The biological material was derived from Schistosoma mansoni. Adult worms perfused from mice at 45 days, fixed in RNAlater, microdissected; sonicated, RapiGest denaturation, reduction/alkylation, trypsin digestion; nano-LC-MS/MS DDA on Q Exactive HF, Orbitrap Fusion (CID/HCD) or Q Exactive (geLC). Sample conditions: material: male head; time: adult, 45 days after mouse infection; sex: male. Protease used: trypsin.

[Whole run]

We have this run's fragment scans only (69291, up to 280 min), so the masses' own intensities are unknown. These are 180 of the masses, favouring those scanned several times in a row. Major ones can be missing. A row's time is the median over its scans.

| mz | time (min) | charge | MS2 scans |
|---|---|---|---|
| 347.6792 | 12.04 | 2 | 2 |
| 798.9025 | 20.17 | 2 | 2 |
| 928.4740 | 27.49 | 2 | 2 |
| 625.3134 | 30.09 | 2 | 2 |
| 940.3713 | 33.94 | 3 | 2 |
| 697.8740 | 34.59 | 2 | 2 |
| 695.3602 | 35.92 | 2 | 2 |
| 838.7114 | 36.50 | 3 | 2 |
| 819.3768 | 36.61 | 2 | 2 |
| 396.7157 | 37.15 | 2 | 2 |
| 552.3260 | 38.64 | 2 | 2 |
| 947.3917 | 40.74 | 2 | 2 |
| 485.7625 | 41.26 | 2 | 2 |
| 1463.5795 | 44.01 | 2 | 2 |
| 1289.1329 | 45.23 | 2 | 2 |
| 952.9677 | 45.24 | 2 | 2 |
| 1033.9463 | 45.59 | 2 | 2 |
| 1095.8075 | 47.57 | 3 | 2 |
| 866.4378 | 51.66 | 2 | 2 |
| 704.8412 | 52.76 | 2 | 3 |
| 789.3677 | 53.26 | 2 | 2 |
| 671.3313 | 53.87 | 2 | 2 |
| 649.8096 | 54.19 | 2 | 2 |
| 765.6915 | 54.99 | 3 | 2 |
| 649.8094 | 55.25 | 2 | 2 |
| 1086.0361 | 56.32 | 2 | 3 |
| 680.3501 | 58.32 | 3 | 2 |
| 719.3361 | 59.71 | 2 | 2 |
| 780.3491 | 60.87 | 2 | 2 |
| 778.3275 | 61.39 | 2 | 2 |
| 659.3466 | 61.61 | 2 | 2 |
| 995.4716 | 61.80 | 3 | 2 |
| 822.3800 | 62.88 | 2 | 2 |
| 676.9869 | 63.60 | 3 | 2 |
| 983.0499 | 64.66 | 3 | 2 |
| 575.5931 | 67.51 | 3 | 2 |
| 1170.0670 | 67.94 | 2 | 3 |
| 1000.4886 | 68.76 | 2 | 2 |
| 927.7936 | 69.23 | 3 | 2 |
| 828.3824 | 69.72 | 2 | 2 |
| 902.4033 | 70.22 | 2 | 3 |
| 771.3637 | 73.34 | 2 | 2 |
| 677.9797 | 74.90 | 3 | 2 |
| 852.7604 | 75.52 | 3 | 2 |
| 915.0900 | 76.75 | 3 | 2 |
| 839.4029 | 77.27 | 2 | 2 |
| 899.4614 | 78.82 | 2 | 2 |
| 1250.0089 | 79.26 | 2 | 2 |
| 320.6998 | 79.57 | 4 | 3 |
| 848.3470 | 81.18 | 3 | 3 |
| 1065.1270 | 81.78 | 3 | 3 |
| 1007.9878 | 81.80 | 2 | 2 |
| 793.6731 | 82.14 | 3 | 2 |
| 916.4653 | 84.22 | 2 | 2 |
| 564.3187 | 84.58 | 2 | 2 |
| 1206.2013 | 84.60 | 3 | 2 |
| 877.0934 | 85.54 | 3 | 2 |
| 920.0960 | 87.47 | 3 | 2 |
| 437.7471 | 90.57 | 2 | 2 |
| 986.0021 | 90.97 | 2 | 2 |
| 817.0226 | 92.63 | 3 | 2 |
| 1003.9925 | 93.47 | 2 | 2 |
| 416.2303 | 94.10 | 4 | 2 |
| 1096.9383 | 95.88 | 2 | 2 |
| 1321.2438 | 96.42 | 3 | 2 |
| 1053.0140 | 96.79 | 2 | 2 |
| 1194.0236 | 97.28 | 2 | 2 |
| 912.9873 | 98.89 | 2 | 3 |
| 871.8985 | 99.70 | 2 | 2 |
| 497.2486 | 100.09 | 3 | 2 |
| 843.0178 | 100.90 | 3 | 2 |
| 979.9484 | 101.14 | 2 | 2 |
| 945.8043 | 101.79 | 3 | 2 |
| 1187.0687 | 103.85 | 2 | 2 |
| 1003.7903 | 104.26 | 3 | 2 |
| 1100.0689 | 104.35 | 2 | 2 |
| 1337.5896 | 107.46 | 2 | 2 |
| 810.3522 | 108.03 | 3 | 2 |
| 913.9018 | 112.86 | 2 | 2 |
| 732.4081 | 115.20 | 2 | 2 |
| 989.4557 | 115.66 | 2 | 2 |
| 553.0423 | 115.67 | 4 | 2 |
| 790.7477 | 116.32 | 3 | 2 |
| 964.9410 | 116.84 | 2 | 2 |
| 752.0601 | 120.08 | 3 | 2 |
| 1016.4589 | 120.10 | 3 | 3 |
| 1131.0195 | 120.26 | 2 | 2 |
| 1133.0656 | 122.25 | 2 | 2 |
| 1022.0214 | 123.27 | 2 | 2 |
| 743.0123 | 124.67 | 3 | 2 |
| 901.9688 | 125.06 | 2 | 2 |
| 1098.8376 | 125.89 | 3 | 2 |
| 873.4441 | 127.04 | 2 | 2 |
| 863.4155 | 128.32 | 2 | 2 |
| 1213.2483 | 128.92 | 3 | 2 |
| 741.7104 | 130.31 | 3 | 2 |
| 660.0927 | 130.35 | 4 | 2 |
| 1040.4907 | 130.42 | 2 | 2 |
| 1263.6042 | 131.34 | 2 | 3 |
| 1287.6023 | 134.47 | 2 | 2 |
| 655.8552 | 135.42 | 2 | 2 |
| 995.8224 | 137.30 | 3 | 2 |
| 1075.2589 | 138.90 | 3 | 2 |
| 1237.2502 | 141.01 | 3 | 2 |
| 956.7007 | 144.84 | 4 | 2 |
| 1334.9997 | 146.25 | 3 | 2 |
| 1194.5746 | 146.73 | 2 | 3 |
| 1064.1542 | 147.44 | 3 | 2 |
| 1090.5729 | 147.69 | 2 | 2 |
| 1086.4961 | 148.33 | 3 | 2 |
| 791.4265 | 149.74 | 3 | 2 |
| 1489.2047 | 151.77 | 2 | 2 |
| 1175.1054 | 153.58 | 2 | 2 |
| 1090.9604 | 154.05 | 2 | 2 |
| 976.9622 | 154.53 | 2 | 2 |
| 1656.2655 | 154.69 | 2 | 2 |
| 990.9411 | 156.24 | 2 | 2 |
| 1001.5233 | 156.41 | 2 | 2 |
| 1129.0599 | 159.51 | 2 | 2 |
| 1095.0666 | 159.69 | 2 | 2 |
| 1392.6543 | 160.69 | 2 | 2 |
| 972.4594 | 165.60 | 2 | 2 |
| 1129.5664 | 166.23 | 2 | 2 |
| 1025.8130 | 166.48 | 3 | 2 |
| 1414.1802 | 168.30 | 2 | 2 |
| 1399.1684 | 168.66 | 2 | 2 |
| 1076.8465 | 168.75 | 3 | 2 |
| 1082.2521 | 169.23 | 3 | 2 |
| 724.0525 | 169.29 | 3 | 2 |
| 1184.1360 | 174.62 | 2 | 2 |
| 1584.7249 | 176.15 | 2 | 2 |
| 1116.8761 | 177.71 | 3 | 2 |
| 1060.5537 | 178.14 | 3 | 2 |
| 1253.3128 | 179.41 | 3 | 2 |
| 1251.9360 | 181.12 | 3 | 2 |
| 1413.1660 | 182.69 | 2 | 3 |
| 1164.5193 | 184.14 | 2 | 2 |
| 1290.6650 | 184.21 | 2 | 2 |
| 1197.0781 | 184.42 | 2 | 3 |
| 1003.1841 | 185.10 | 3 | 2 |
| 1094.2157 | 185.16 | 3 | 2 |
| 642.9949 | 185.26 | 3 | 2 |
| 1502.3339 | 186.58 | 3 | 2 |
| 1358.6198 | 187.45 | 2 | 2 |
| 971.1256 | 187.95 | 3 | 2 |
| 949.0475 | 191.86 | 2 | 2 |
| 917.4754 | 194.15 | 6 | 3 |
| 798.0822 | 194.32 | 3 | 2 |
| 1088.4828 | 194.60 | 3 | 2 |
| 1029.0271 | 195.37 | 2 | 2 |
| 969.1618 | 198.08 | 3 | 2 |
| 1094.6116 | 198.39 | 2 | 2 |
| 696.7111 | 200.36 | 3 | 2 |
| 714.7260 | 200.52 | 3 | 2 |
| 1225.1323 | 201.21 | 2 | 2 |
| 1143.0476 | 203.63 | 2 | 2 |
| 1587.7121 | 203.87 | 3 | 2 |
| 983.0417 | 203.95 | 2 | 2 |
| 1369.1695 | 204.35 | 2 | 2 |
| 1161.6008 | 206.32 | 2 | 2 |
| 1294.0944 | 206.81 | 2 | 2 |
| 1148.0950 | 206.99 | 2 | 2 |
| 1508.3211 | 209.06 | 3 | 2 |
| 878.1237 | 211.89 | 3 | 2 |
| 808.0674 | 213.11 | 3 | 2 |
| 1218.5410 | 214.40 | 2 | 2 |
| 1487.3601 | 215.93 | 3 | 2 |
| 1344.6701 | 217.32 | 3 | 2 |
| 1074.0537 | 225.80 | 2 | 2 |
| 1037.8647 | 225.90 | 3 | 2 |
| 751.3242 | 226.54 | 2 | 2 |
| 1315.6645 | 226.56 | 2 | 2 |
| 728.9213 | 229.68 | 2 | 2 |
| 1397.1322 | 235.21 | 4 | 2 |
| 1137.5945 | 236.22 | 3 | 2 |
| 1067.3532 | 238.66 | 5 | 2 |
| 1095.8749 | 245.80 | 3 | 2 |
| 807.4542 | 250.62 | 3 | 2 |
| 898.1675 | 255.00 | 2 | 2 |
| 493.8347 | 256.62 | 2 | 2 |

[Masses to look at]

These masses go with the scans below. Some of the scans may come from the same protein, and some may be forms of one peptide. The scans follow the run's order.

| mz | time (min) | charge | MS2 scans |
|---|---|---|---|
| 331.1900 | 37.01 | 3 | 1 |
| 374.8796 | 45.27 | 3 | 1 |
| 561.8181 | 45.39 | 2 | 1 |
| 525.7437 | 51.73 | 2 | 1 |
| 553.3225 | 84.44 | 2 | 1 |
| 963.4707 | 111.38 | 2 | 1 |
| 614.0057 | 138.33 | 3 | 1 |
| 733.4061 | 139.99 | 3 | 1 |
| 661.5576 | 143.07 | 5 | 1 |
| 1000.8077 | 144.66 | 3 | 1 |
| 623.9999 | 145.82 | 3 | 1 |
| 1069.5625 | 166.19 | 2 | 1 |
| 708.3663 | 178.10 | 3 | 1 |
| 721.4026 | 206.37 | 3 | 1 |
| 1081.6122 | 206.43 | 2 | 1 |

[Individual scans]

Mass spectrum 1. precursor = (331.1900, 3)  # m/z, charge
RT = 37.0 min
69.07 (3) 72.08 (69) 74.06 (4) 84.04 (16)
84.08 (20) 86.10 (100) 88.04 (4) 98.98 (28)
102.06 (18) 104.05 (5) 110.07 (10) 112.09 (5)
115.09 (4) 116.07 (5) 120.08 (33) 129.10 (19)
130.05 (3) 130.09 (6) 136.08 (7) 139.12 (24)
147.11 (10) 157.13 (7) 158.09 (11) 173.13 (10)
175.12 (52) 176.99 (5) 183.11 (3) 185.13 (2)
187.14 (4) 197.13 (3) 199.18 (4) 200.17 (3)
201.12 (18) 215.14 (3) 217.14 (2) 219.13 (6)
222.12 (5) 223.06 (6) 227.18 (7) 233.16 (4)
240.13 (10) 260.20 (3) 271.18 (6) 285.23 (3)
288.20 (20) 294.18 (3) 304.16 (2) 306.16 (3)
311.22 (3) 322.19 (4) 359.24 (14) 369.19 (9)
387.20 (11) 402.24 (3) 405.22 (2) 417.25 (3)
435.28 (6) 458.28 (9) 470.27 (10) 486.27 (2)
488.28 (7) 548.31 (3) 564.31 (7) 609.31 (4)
Top hit: EKFVEALR [almost certain]
From: Dimethylargininase (A0A5K4F1Q9)
Explained peaks: 72.08 is V immonium | 84.04 is E-H2O immonium | 84.08 is K-NH3 immonium | 86.10 is L/I immonium | 102.06 is a1 | 112.09 is R-NH3 immonium | 120.08 is F immonium | 157.13 is int(AL-CO) | 158.09 is y1-NH3 | 175.12 is y1 | 185.13 is int(AL) | 240.13 is b2-H2O | 271.18 is y2-NH3 | 288.20 is y2 | 294.18 is y5++ | 359.24 is y3 | 387.20 is b3-H2O | 405.22 is b3 | 470.27 is y4-H2O | 486.27 is b4-H2O | 488.28 is y4

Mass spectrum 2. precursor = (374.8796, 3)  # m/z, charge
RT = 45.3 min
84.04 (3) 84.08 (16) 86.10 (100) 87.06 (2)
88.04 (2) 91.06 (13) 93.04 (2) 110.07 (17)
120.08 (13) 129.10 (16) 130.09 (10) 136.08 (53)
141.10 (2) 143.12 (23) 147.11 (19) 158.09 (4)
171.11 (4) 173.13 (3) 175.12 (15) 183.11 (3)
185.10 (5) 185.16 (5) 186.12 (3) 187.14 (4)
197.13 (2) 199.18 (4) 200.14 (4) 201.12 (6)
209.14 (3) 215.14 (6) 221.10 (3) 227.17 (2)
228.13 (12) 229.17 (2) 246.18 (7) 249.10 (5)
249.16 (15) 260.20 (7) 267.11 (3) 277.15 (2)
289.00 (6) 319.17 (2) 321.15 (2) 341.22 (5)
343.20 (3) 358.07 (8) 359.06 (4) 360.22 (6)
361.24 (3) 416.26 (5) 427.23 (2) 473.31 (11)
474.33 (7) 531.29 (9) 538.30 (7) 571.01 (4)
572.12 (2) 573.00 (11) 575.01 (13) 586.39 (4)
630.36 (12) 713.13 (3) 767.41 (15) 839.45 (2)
Top hit: ILEHVDQIR [almost certain]
From: Family S33 non-peptidase homologue (S33 family) (A0A3Q0KUE1)
Explained peaks: 84.04 is E-H2O immonium | 86.10 is L/I immonium | 88.04 is D immonium | 110.07 is H immonium | 158.09 is y1-NH3 | 175.12 is y1 | 199.18 is a2 | 227.17 is b2 | 416.26 is y3 | 531.29 is y4 | 630.36 is y5 | 767.41 is y6

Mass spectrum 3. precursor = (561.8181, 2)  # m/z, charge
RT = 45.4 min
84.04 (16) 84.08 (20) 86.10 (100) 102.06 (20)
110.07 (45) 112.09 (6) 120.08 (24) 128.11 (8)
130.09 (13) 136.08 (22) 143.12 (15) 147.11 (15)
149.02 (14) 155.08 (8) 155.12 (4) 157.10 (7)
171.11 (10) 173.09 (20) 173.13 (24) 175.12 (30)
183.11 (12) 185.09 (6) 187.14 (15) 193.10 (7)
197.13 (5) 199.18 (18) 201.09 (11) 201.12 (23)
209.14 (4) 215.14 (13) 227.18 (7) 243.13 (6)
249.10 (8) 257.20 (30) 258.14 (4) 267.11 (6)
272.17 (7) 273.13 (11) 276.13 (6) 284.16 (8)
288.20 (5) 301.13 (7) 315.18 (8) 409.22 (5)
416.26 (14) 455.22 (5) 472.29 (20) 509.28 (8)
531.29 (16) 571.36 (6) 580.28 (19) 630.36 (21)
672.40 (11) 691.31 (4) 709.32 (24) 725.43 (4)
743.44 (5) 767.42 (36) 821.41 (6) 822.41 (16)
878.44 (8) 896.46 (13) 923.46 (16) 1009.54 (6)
The same neutral mass as scan 2, at another charge and at about the same time. Recurring here: scan 2's b2, y1, y3, y4, y5 and y6.
Top hit: ILEHVDQIR [almost certain]
From: Family S33 non-peptidase homologue (S33 family) (A0A3Q0KUE1)
Explained peaks: 84.04 is E-H2O immonium | 86.10 is L/I immonium | 102.06 is E immonium | 110.07 is H immonium | 112.09 is R-NH3 immonium | 175.12 is y1 | 199.18 is a2 | 227.18 is b2 | 288.20 is y2 | 416.26 is y3 | 531.29 is y4 | 630.36 is y5 | 767.42 is y6 | 878.44 is y7-H2O | 896.46 is y7 | 1009.54 is y8

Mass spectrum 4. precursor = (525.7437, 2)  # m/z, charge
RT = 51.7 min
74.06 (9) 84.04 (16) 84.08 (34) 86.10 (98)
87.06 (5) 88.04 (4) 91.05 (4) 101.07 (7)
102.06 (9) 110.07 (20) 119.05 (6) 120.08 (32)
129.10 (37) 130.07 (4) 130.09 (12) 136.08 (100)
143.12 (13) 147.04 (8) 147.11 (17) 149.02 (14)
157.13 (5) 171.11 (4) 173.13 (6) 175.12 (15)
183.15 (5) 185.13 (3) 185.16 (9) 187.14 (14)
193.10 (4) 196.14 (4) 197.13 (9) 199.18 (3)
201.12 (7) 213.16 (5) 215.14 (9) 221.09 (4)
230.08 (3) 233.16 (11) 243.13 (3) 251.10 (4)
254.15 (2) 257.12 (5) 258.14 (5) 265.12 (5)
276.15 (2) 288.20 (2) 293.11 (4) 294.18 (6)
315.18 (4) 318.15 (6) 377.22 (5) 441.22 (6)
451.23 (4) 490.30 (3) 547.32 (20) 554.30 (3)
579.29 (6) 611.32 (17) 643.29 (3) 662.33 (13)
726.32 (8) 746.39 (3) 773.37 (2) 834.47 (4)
Top hit: FIM(ox)SFM(ox)SR [more likely than not]
From: Family S33 non-peptidase homologue (S33 family) (A0A3Q0KUE1), if the peptide is right
Explained peaks: 86.10 is L/I immonium | 120.08 is F immonium | 175.12 is y1 | 233.16 is a2 | 579.29 is y5-CH4SO | 643.29 is y5 | 726.32 is y6-CH4SO

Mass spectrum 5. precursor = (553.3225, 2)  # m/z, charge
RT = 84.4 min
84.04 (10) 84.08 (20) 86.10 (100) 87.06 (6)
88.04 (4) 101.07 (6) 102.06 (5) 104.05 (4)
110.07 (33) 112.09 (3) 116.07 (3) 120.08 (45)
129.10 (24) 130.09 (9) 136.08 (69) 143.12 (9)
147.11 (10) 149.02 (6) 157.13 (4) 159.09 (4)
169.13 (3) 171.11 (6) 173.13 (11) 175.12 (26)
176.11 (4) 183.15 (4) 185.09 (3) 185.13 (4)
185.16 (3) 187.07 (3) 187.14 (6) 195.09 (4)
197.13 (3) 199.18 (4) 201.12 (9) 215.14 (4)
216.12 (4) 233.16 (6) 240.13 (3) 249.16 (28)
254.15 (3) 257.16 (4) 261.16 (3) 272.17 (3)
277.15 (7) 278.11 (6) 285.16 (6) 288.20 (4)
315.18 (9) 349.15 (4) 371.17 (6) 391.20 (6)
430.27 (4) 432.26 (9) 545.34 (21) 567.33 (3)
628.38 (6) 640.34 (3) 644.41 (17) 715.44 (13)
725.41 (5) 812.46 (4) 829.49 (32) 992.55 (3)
Top hit: LYNAVLSAVR [almost certain]
From: Family S33 non-peptidase homologue (S33 family) (A0A3Q0KUE1)
Explained peaks: 86.10 is L/I immonium | 87.06 is N immonium | 112.09 is R-NH3 immonium | 136.08 is Y immonium | 143.12 is int(AV-CO) | 171.11 is int(AV) | 173.13 is int(LS-CO) | 175.12 is y1 | 201.12 is int(LS) | 249.16 is a2 | 257.16 is y2-NH3 | 277.15 is b2 | 278.11 is int(YN) | 285.16 is int(NAV) | 349.15 is int(YNA) | 391.20 is b3 | 432.26 is y4 | 545.34 is y5 | 644.41 is y6 | 715.44 is y7 | 812.46 is y8-NH3 | 829.49 is y8 | 992.55 is y9

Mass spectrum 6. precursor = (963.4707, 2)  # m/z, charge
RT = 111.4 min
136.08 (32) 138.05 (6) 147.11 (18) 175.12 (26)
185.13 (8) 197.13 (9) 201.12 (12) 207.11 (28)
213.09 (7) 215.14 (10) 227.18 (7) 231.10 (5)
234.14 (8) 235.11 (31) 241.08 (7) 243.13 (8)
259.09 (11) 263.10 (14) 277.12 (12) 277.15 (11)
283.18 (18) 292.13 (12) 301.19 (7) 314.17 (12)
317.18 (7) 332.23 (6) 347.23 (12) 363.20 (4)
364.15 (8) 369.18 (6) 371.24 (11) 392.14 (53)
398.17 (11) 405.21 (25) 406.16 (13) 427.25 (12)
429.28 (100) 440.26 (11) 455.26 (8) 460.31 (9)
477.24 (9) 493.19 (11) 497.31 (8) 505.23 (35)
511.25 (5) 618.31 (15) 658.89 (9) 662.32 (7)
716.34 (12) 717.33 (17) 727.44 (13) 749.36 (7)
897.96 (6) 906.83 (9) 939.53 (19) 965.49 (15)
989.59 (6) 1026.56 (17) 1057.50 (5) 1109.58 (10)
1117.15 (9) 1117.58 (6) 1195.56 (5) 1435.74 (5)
Top hit: SFEEFLM(ox)SPDANIPGKK [almost certain]
From: Dimethylargininase (A0A5K4F1Q9)
Explained peaks: 147.11 is y1 | 207.11 is a2 | 235.11 is b2 | 283.18 is int(PGK) | 332.23 is y3 | 364.15 is b3 | 398.17 is int(PDAN) | 406.16 is int(FEE) | 429.28 is y4 | 493.19 is b4 | 511.25 is int(PDANI) | 727.44 is y7 | 939.53 is y9 | 1026.56 is y10

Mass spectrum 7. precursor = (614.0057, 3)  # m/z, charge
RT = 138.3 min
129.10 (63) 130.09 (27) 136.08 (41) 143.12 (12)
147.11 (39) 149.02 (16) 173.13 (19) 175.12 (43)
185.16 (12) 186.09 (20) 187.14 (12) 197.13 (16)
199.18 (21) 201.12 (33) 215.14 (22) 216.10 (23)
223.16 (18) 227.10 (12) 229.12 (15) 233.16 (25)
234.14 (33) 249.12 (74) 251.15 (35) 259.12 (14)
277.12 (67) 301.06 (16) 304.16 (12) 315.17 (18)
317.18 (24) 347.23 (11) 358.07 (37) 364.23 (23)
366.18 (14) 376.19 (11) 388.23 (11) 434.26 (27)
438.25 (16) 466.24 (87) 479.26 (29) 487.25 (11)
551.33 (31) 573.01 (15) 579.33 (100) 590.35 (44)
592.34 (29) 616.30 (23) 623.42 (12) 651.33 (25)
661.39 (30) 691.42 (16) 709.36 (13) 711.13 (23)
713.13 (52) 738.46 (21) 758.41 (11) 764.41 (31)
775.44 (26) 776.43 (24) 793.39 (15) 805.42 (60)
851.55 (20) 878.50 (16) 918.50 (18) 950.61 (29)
Top hit: SQIHIPELFNAGVSLSK [almost certain]
From: Dimethylargininase (A0A5K4F1Q9)
Explained peaks: 129.10 is y1-H2O | 130.09 is y1-NH3 | 147.11 is y1 | 216.10 is b2 | 234.14 is y2 | 315.17 is int(AGVS) | 347.23 is y3 | 364.23 is int(IHI) | 434.26 is y4 | 438.25 is a4 | 466.24 is b4 | 551.33 is a5 | 579.33 is b5 | 590.35 is y6 | 661.39 is y7 | 758.41 is y8-NH3 | 775.44 is y8 | 805.42 is b7 | 918.50 is b8

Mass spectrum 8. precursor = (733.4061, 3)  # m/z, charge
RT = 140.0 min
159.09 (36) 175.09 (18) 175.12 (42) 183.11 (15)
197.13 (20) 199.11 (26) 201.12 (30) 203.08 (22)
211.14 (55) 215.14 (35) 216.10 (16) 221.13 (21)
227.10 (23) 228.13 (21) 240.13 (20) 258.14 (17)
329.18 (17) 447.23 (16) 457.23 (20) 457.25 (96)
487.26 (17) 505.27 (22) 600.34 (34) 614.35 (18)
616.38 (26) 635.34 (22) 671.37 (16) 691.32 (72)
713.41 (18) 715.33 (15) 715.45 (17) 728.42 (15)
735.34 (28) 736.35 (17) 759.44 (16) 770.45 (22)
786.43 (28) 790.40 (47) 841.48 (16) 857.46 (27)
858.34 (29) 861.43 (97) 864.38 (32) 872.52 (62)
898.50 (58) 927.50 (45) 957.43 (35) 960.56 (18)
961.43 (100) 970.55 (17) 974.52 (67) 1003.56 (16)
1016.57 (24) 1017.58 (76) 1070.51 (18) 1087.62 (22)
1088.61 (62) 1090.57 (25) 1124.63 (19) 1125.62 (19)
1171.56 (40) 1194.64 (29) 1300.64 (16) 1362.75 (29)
Top hit: SLKDAVGVAGINVLAVGESEAAK [almost certain]
From: Dimethylargininase (A0A5K4F1Q9)
Explained peaks: 183.11 is b2-H2O | 201.12 is b2 | 228.13 is int(AVG) | 258.14 is b5++ | 487.26 is y5-H2O | 505.27 is y5 | 614.35 is b6 | 671.37 is b7 | 691.32 is y7 | 770.45 is b8 | 790.40 is y8 | 841.48 is b9 | 861.43 is y9 | 898.50 is b10 | 974.52 is y10 | 1125.62 is b12
Probable second peptide in the scan: AMASVITNLQTLVC(cam)NHGGASR/3 at m/z 734.03, with 175.12 is y1 | 203.08 is b2 | 447.23 is y5 | 957.43 is y9 | 1070.51 is y10 | 1171.56 is y11

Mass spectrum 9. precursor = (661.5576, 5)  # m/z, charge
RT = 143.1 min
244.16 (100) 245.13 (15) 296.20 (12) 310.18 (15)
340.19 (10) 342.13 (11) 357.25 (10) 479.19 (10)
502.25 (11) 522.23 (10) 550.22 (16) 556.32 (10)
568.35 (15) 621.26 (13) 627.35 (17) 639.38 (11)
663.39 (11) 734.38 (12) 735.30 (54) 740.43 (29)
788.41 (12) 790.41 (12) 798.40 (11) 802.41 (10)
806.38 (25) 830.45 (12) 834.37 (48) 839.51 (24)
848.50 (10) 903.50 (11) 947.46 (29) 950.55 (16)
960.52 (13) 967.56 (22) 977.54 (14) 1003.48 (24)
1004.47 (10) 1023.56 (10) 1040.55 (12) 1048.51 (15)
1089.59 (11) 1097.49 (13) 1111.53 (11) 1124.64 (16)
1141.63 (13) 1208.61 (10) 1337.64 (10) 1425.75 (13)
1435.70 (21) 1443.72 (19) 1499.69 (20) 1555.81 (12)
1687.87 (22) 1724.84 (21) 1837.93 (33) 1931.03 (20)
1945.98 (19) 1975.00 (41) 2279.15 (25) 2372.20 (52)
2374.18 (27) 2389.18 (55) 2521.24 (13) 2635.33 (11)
Top hit: VITLPEDHAANVLYINHHLLHLSSQMIPK [about even]
From: Dimethylargininase (A0A5K4F1Q9), if the peptide is right
Explained peaks: 244.16 is y2 | 296.20 is b3-H2O | 357.25 is y3 | 790.41 is y7 | 903.50 is y8 | 1040.55 is y9 | 1931.03 is y16

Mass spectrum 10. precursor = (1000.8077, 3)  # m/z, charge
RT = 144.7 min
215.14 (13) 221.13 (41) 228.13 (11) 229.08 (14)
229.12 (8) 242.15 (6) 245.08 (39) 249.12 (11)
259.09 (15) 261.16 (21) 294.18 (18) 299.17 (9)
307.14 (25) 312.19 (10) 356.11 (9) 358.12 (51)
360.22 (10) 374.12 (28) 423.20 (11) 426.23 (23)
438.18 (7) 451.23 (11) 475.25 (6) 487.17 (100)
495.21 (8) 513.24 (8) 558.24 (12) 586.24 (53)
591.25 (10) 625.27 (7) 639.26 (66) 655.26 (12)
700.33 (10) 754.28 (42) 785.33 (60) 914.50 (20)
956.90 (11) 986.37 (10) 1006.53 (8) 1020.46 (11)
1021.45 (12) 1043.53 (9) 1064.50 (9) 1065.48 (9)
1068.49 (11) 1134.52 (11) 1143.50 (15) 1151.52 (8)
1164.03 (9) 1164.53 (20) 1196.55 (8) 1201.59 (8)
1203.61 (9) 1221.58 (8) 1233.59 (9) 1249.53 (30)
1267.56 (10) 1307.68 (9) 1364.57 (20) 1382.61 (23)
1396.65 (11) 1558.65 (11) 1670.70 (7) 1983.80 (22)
Top hit: no confident match

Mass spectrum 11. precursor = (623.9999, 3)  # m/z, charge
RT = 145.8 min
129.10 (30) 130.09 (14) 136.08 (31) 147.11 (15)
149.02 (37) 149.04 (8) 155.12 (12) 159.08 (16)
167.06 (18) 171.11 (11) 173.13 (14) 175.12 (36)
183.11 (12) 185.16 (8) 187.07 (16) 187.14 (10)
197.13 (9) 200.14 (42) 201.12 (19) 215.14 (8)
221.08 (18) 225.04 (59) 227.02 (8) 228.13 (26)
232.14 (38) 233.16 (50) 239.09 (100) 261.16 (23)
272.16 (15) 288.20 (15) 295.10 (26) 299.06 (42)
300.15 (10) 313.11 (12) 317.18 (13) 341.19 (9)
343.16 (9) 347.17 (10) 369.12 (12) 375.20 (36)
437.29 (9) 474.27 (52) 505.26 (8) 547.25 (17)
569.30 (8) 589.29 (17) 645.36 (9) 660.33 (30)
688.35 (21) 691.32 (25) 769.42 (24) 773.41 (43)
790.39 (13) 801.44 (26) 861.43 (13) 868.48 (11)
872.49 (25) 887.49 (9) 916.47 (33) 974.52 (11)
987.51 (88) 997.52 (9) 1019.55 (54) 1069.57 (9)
Against scan 8, the neutral mass is about 328.22 Da lighter. The peaks in common include that scan's y5, y7, y8, y9 and y10. Shifted by that mass: scan 8's b7 to 343.16 (b4 here).
Top hit: DAVGVAGINVLAVGESEAAK [highly likely]
From: Dimethylargininase (A0A5K4F1Q9)
Explained peaks: 129.10 is y1-H2O | 130.09 is y1-NH3 | 147.11 is y1 | 159.08 is a2 | 187.07 is b2 | 200.14 is y2-H2O | 201.12 is y2-NH3 | 272.16 is y3-NH3 | 343.16 is b4 | 505.26 is y5 | 691.32 is y7 | 790.39 is y8 | 861.43 is y9 | 974.52 is y10

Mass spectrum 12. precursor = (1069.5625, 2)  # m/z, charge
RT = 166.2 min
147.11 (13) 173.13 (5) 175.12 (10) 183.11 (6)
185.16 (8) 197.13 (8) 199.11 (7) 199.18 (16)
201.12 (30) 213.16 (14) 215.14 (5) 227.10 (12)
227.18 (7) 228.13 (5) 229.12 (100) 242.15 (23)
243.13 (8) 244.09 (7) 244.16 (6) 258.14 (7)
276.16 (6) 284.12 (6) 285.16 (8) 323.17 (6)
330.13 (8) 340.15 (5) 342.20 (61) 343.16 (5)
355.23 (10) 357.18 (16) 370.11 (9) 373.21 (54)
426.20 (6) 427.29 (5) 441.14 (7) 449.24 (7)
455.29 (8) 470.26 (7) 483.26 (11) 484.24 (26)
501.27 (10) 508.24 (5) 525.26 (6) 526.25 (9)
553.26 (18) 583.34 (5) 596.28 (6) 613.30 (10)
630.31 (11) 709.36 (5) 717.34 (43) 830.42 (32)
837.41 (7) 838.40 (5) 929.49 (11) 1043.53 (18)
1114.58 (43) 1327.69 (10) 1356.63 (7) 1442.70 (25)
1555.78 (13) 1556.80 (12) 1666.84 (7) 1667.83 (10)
Top hit: VELIQLDNVANVLSEQPEK [highly likely]
From: Family S33 non-peptidase homologue (S33 family) (A0A3Q0KUE1)
Explained peaks: 147.11 is y1 | 185.16 is int(VL-CO) | 199.11 is int(PE-CO) | 199.18 is int(LI-CO) | 201.12 is a2 | 213.16 is int(VL) | 215.14 is int(EL-CO) | 227.10 is int(PE) | 227.18 is int(LI) | 229.12 is b2 | 242.15 is int(IQ) | 243.13 is int(EL) | 258.14 is y2-H2O | 276.16 is y2 | 285.16 is int(NVA) | 342.20 is b3 | 343.16 is int(LDN) | 355.23 is int(LIQ) | 357.18 is int(QLD) | 373.21 is y3 | 427.29 is a4 | 455.29 is b4 | 470.26 is int(IQLD) | 483.26 is y4-H2O | 484.24 is y4-NH3 | 501.27 is y4 | 583.34 is b5 | 630.31 is y5 | 717.34 is y6 | 830.42 is y7 | 929.49 is y8 | 1043.53 is y9 | 1114.58 is y10 | 1327.69 is y12 | 1442.70 is y13 | 1555.78 is y14 | 1666.84 is y15-NH3 | 1667.83 is y15-NH3 iso1

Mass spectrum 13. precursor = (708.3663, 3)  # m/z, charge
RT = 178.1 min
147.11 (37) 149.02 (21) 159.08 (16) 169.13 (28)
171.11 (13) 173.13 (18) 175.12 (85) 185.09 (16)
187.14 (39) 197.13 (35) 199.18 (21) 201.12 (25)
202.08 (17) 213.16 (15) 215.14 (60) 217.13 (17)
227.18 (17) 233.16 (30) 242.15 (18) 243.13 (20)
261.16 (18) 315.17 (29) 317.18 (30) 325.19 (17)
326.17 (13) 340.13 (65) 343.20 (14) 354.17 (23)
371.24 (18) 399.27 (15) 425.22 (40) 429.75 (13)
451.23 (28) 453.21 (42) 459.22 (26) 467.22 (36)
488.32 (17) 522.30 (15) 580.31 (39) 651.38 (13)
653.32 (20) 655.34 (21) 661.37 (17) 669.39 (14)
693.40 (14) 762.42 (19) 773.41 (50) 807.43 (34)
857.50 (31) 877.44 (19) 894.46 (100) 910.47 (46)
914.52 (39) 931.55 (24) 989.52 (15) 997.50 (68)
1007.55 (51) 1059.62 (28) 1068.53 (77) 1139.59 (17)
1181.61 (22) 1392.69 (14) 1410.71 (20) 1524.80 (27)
Top hit: C(pyrocam)PVLFLTGALASHNHTVFR [more likely than not]
From: Family S33 non-peptidase homologue (S33 family) (A0A3Q0KUE1), if the peptide is right
Explained peaks: 175.12 is y1 | 242.15 is int(GAL) | 340.13 is b3 | 343.20 is int(LTGA) | 425.22 is a4 | 453.21 is b4 | 522.30 is y4 | 655.34 is y12++ | 762.42 is y14++ | 773.41 is y6 | 910.47 is y7 | 997.50 is y8 | 1068.53 is y9 | 1181.61 is y10 | 1392.69 is y13-H2O | 1410.71 is y13

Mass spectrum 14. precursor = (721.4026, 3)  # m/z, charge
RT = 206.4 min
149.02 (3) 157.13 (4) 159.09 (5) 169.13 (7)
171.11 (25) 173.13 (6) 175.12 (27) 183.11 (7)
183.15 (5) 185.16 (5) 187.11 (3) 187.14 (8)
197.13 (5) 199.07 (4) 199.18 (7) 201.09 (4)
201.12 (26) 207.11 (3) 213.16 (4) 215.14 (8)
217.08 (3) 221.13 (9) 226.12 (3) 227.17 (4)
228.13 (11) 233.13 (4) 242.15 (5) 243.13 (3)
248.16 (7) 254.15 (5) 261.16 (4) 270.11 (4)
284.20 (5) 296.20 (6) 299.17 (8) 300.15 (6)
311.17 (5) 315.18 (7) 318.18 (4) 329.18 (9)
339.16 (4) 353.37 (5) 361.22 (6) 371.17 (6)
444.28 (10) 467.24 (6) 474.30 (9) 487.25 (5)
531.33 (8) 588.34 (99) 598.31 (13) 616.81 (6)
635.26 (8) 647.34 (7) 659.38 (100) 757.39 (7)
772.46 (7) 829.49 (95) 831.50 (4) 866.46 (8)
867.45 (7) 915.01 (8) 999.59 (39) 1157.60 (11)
Top hit: VAESLQFFIQGLGLAGGLVSR [almost certain]
From: Family S33 non-peptidase homologue (S33 family) (A0A3Q0KUE1)
Explained peaks: 171.11 is b2 | 173.13 is int(SL-CO) | 175.12 is y1 | 183.11 is int(SL-H2O) | 185.16 is int(LV-CO) | 187.11 is int(VS) | 199.07 is int(ES-H2O) | 201.09 is int(AE) | 201.12 is int(SL) | 213.16 is int(LV) | 217.08 is int(ES) | 228.13 is int(GLG) | 242.15 is int(LQ) | 284.20 is int(LGL) | 299.17 is int(IQG) | 300.15 is b3 | 311.17 is int(SLQ-H2O) | 329.18 is int(SLQ) | 361.22 is y3 | 474.30 is y4 | 531.33 is y5 | 588.34 is y6 | 659.38 is y7 | 757.39 is b7-H2O | 772.46 is y8 | 829.49 is y9 | 999.59 is y11

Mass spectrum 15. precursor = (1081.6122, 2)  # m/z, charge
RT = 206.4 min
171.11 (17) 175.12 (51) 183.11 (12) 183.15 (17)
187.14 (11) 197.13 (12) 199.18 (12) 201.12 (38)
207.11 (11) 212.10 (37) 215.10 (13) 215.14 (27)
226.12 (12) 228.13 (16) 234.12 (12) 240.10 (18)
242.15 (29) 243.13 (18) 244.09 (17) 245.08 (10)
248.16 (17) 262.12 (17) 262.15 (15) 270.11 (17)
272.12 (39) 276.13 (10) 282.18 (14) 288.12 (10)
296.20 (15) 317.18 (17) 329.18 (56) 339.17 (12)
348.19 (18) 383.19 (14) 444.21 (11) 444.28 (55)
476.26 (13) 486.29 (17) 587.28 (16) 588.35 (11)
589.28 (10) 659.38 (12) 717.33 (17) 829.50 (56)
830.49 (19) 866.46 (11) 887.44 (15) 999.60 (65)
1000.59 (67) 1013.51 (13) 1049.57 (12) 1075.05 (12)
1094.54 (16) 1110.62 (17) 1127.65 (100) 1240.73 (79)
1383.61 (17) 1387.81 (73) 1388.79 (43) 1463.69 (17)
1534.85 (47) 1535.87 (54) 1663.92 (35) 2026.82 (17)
The same neutral mass as scan 14, at another charge and at about the same time. The peaks in common include that scan's b2, y1, y6, y7 and y11.
Top hit: VAESLQFFIQGLGLAGGLVSR [highly likely]
From: Family S33 non-peptidase homologue (S33 family) (A0A3Q0KUE1)
Explained peaks: 171.11 is b2 | 175.12 is y1 | 228.13 is int(GLG) | 242.15 is int(GLA) | 262.15 is y2 | 270.11 is int(AES-H2O) | 288.12 is int(AES) | 329.18 is int(SLQ) | 588.35 is y6 | 659.38 is y7 | 999.60 is y11 | 1110.62 is y12-NH3 | 1127.65 is y12 | 1240.73 is y13 | 1387.81 is y14 | 1534.85 is y15

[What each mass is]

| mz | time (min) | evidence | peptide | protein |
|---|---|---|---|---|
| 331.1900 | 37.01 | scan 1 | EKFVEALR | Dimethylargininase (A0A5K4F1Q9) |
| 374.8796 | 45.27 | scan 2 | ILEHVDQIR | Family S33 non-peptidase homologue (S33 family) (A0A3Q0KUE1) |
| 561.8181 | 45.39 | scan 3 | ILEHVDQIR | Family S33 non-peptidase homologue (S33 family) (A0A3Q0KUE1) |
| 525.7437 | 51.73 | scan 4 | FIM(ox)SFM(ox)SR (uncertain) | Family S33 non-peptidase homologue (S33 family) (A0A3Q0KUE1), if the peptide is right |
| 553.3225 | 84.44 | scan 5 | LYNAVLSAVR | Family S33 non-peptidase homologue (S33 family) (A0A3Q0KUE1) |
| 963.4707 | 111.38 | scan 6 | SFEEFLM(ox)SPDANIPGKK | Dimethylargininase (A0A5K4F1Q9) |
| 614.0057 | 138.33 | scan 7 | SQIHIPELFNAGVSLSK | Dimethylargininase (A0A5K4F1Q9) |
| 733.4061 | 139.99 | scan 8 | SLKDAVGVAGINVLAVGESEAAK | Dimethylargininase (A0A5K4F1Q9) |
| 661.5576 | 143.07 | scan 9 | VITLPEDHAANVLYINHHLLHLSSQMIPK (uncertain) | Dimethylargininase (A0A5K4F1Q9), if the peptide is right |
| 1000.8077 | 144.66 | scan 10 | no label | - |
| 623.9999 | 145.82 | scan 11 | DAVGVAGINVLAVGESEAAK | Dimethylargininase (A0A5K4F1Q9) |
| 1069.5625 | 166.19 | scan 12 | VELIQLDNVANVLSEQPEK | Family S33 non-peptidase homologue (S33 family) (A0A3Q0KUE1) |
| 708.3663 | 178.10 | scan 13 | C(pyrocam)PVLFLTGALASHNHTVFR (uncertain) | Family S33 non-peptidase homologue (S33 family) (A0A3Q0KUE1), if the peptide is right |
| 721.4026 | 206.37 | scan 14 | VAESLQFFIQGLGLAGGLVSR | Family S33 non-peptidase homologue (S33 family) (A0A3Q0KUE1) |
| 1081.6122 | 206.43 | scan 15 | VAESLQFFIQGLGLAGGLVSR | Family S33 non-peptidase homologue (S33 family) (A0A3Q0KUE1) |

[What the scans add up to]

- Scans 1, 6, 7, 8 and 11: 5 peptides of Dimethylargininase (A0A5K4F1Q9). These scans cover residues 16-32, 46-53, 172-194 and 252-268 of its 287 residues. Scan 9 may belong here too.
- Scans 2, 3, 5, 12, 14 and 15: 4 peptides of Family S33 non-peptidase homologue (S33 family) (A0A3Q0KUE1). These scans cover residues 219-227, 247-256 and 265-304 of its 363 residues. Scans 4 and 13 may belong here too.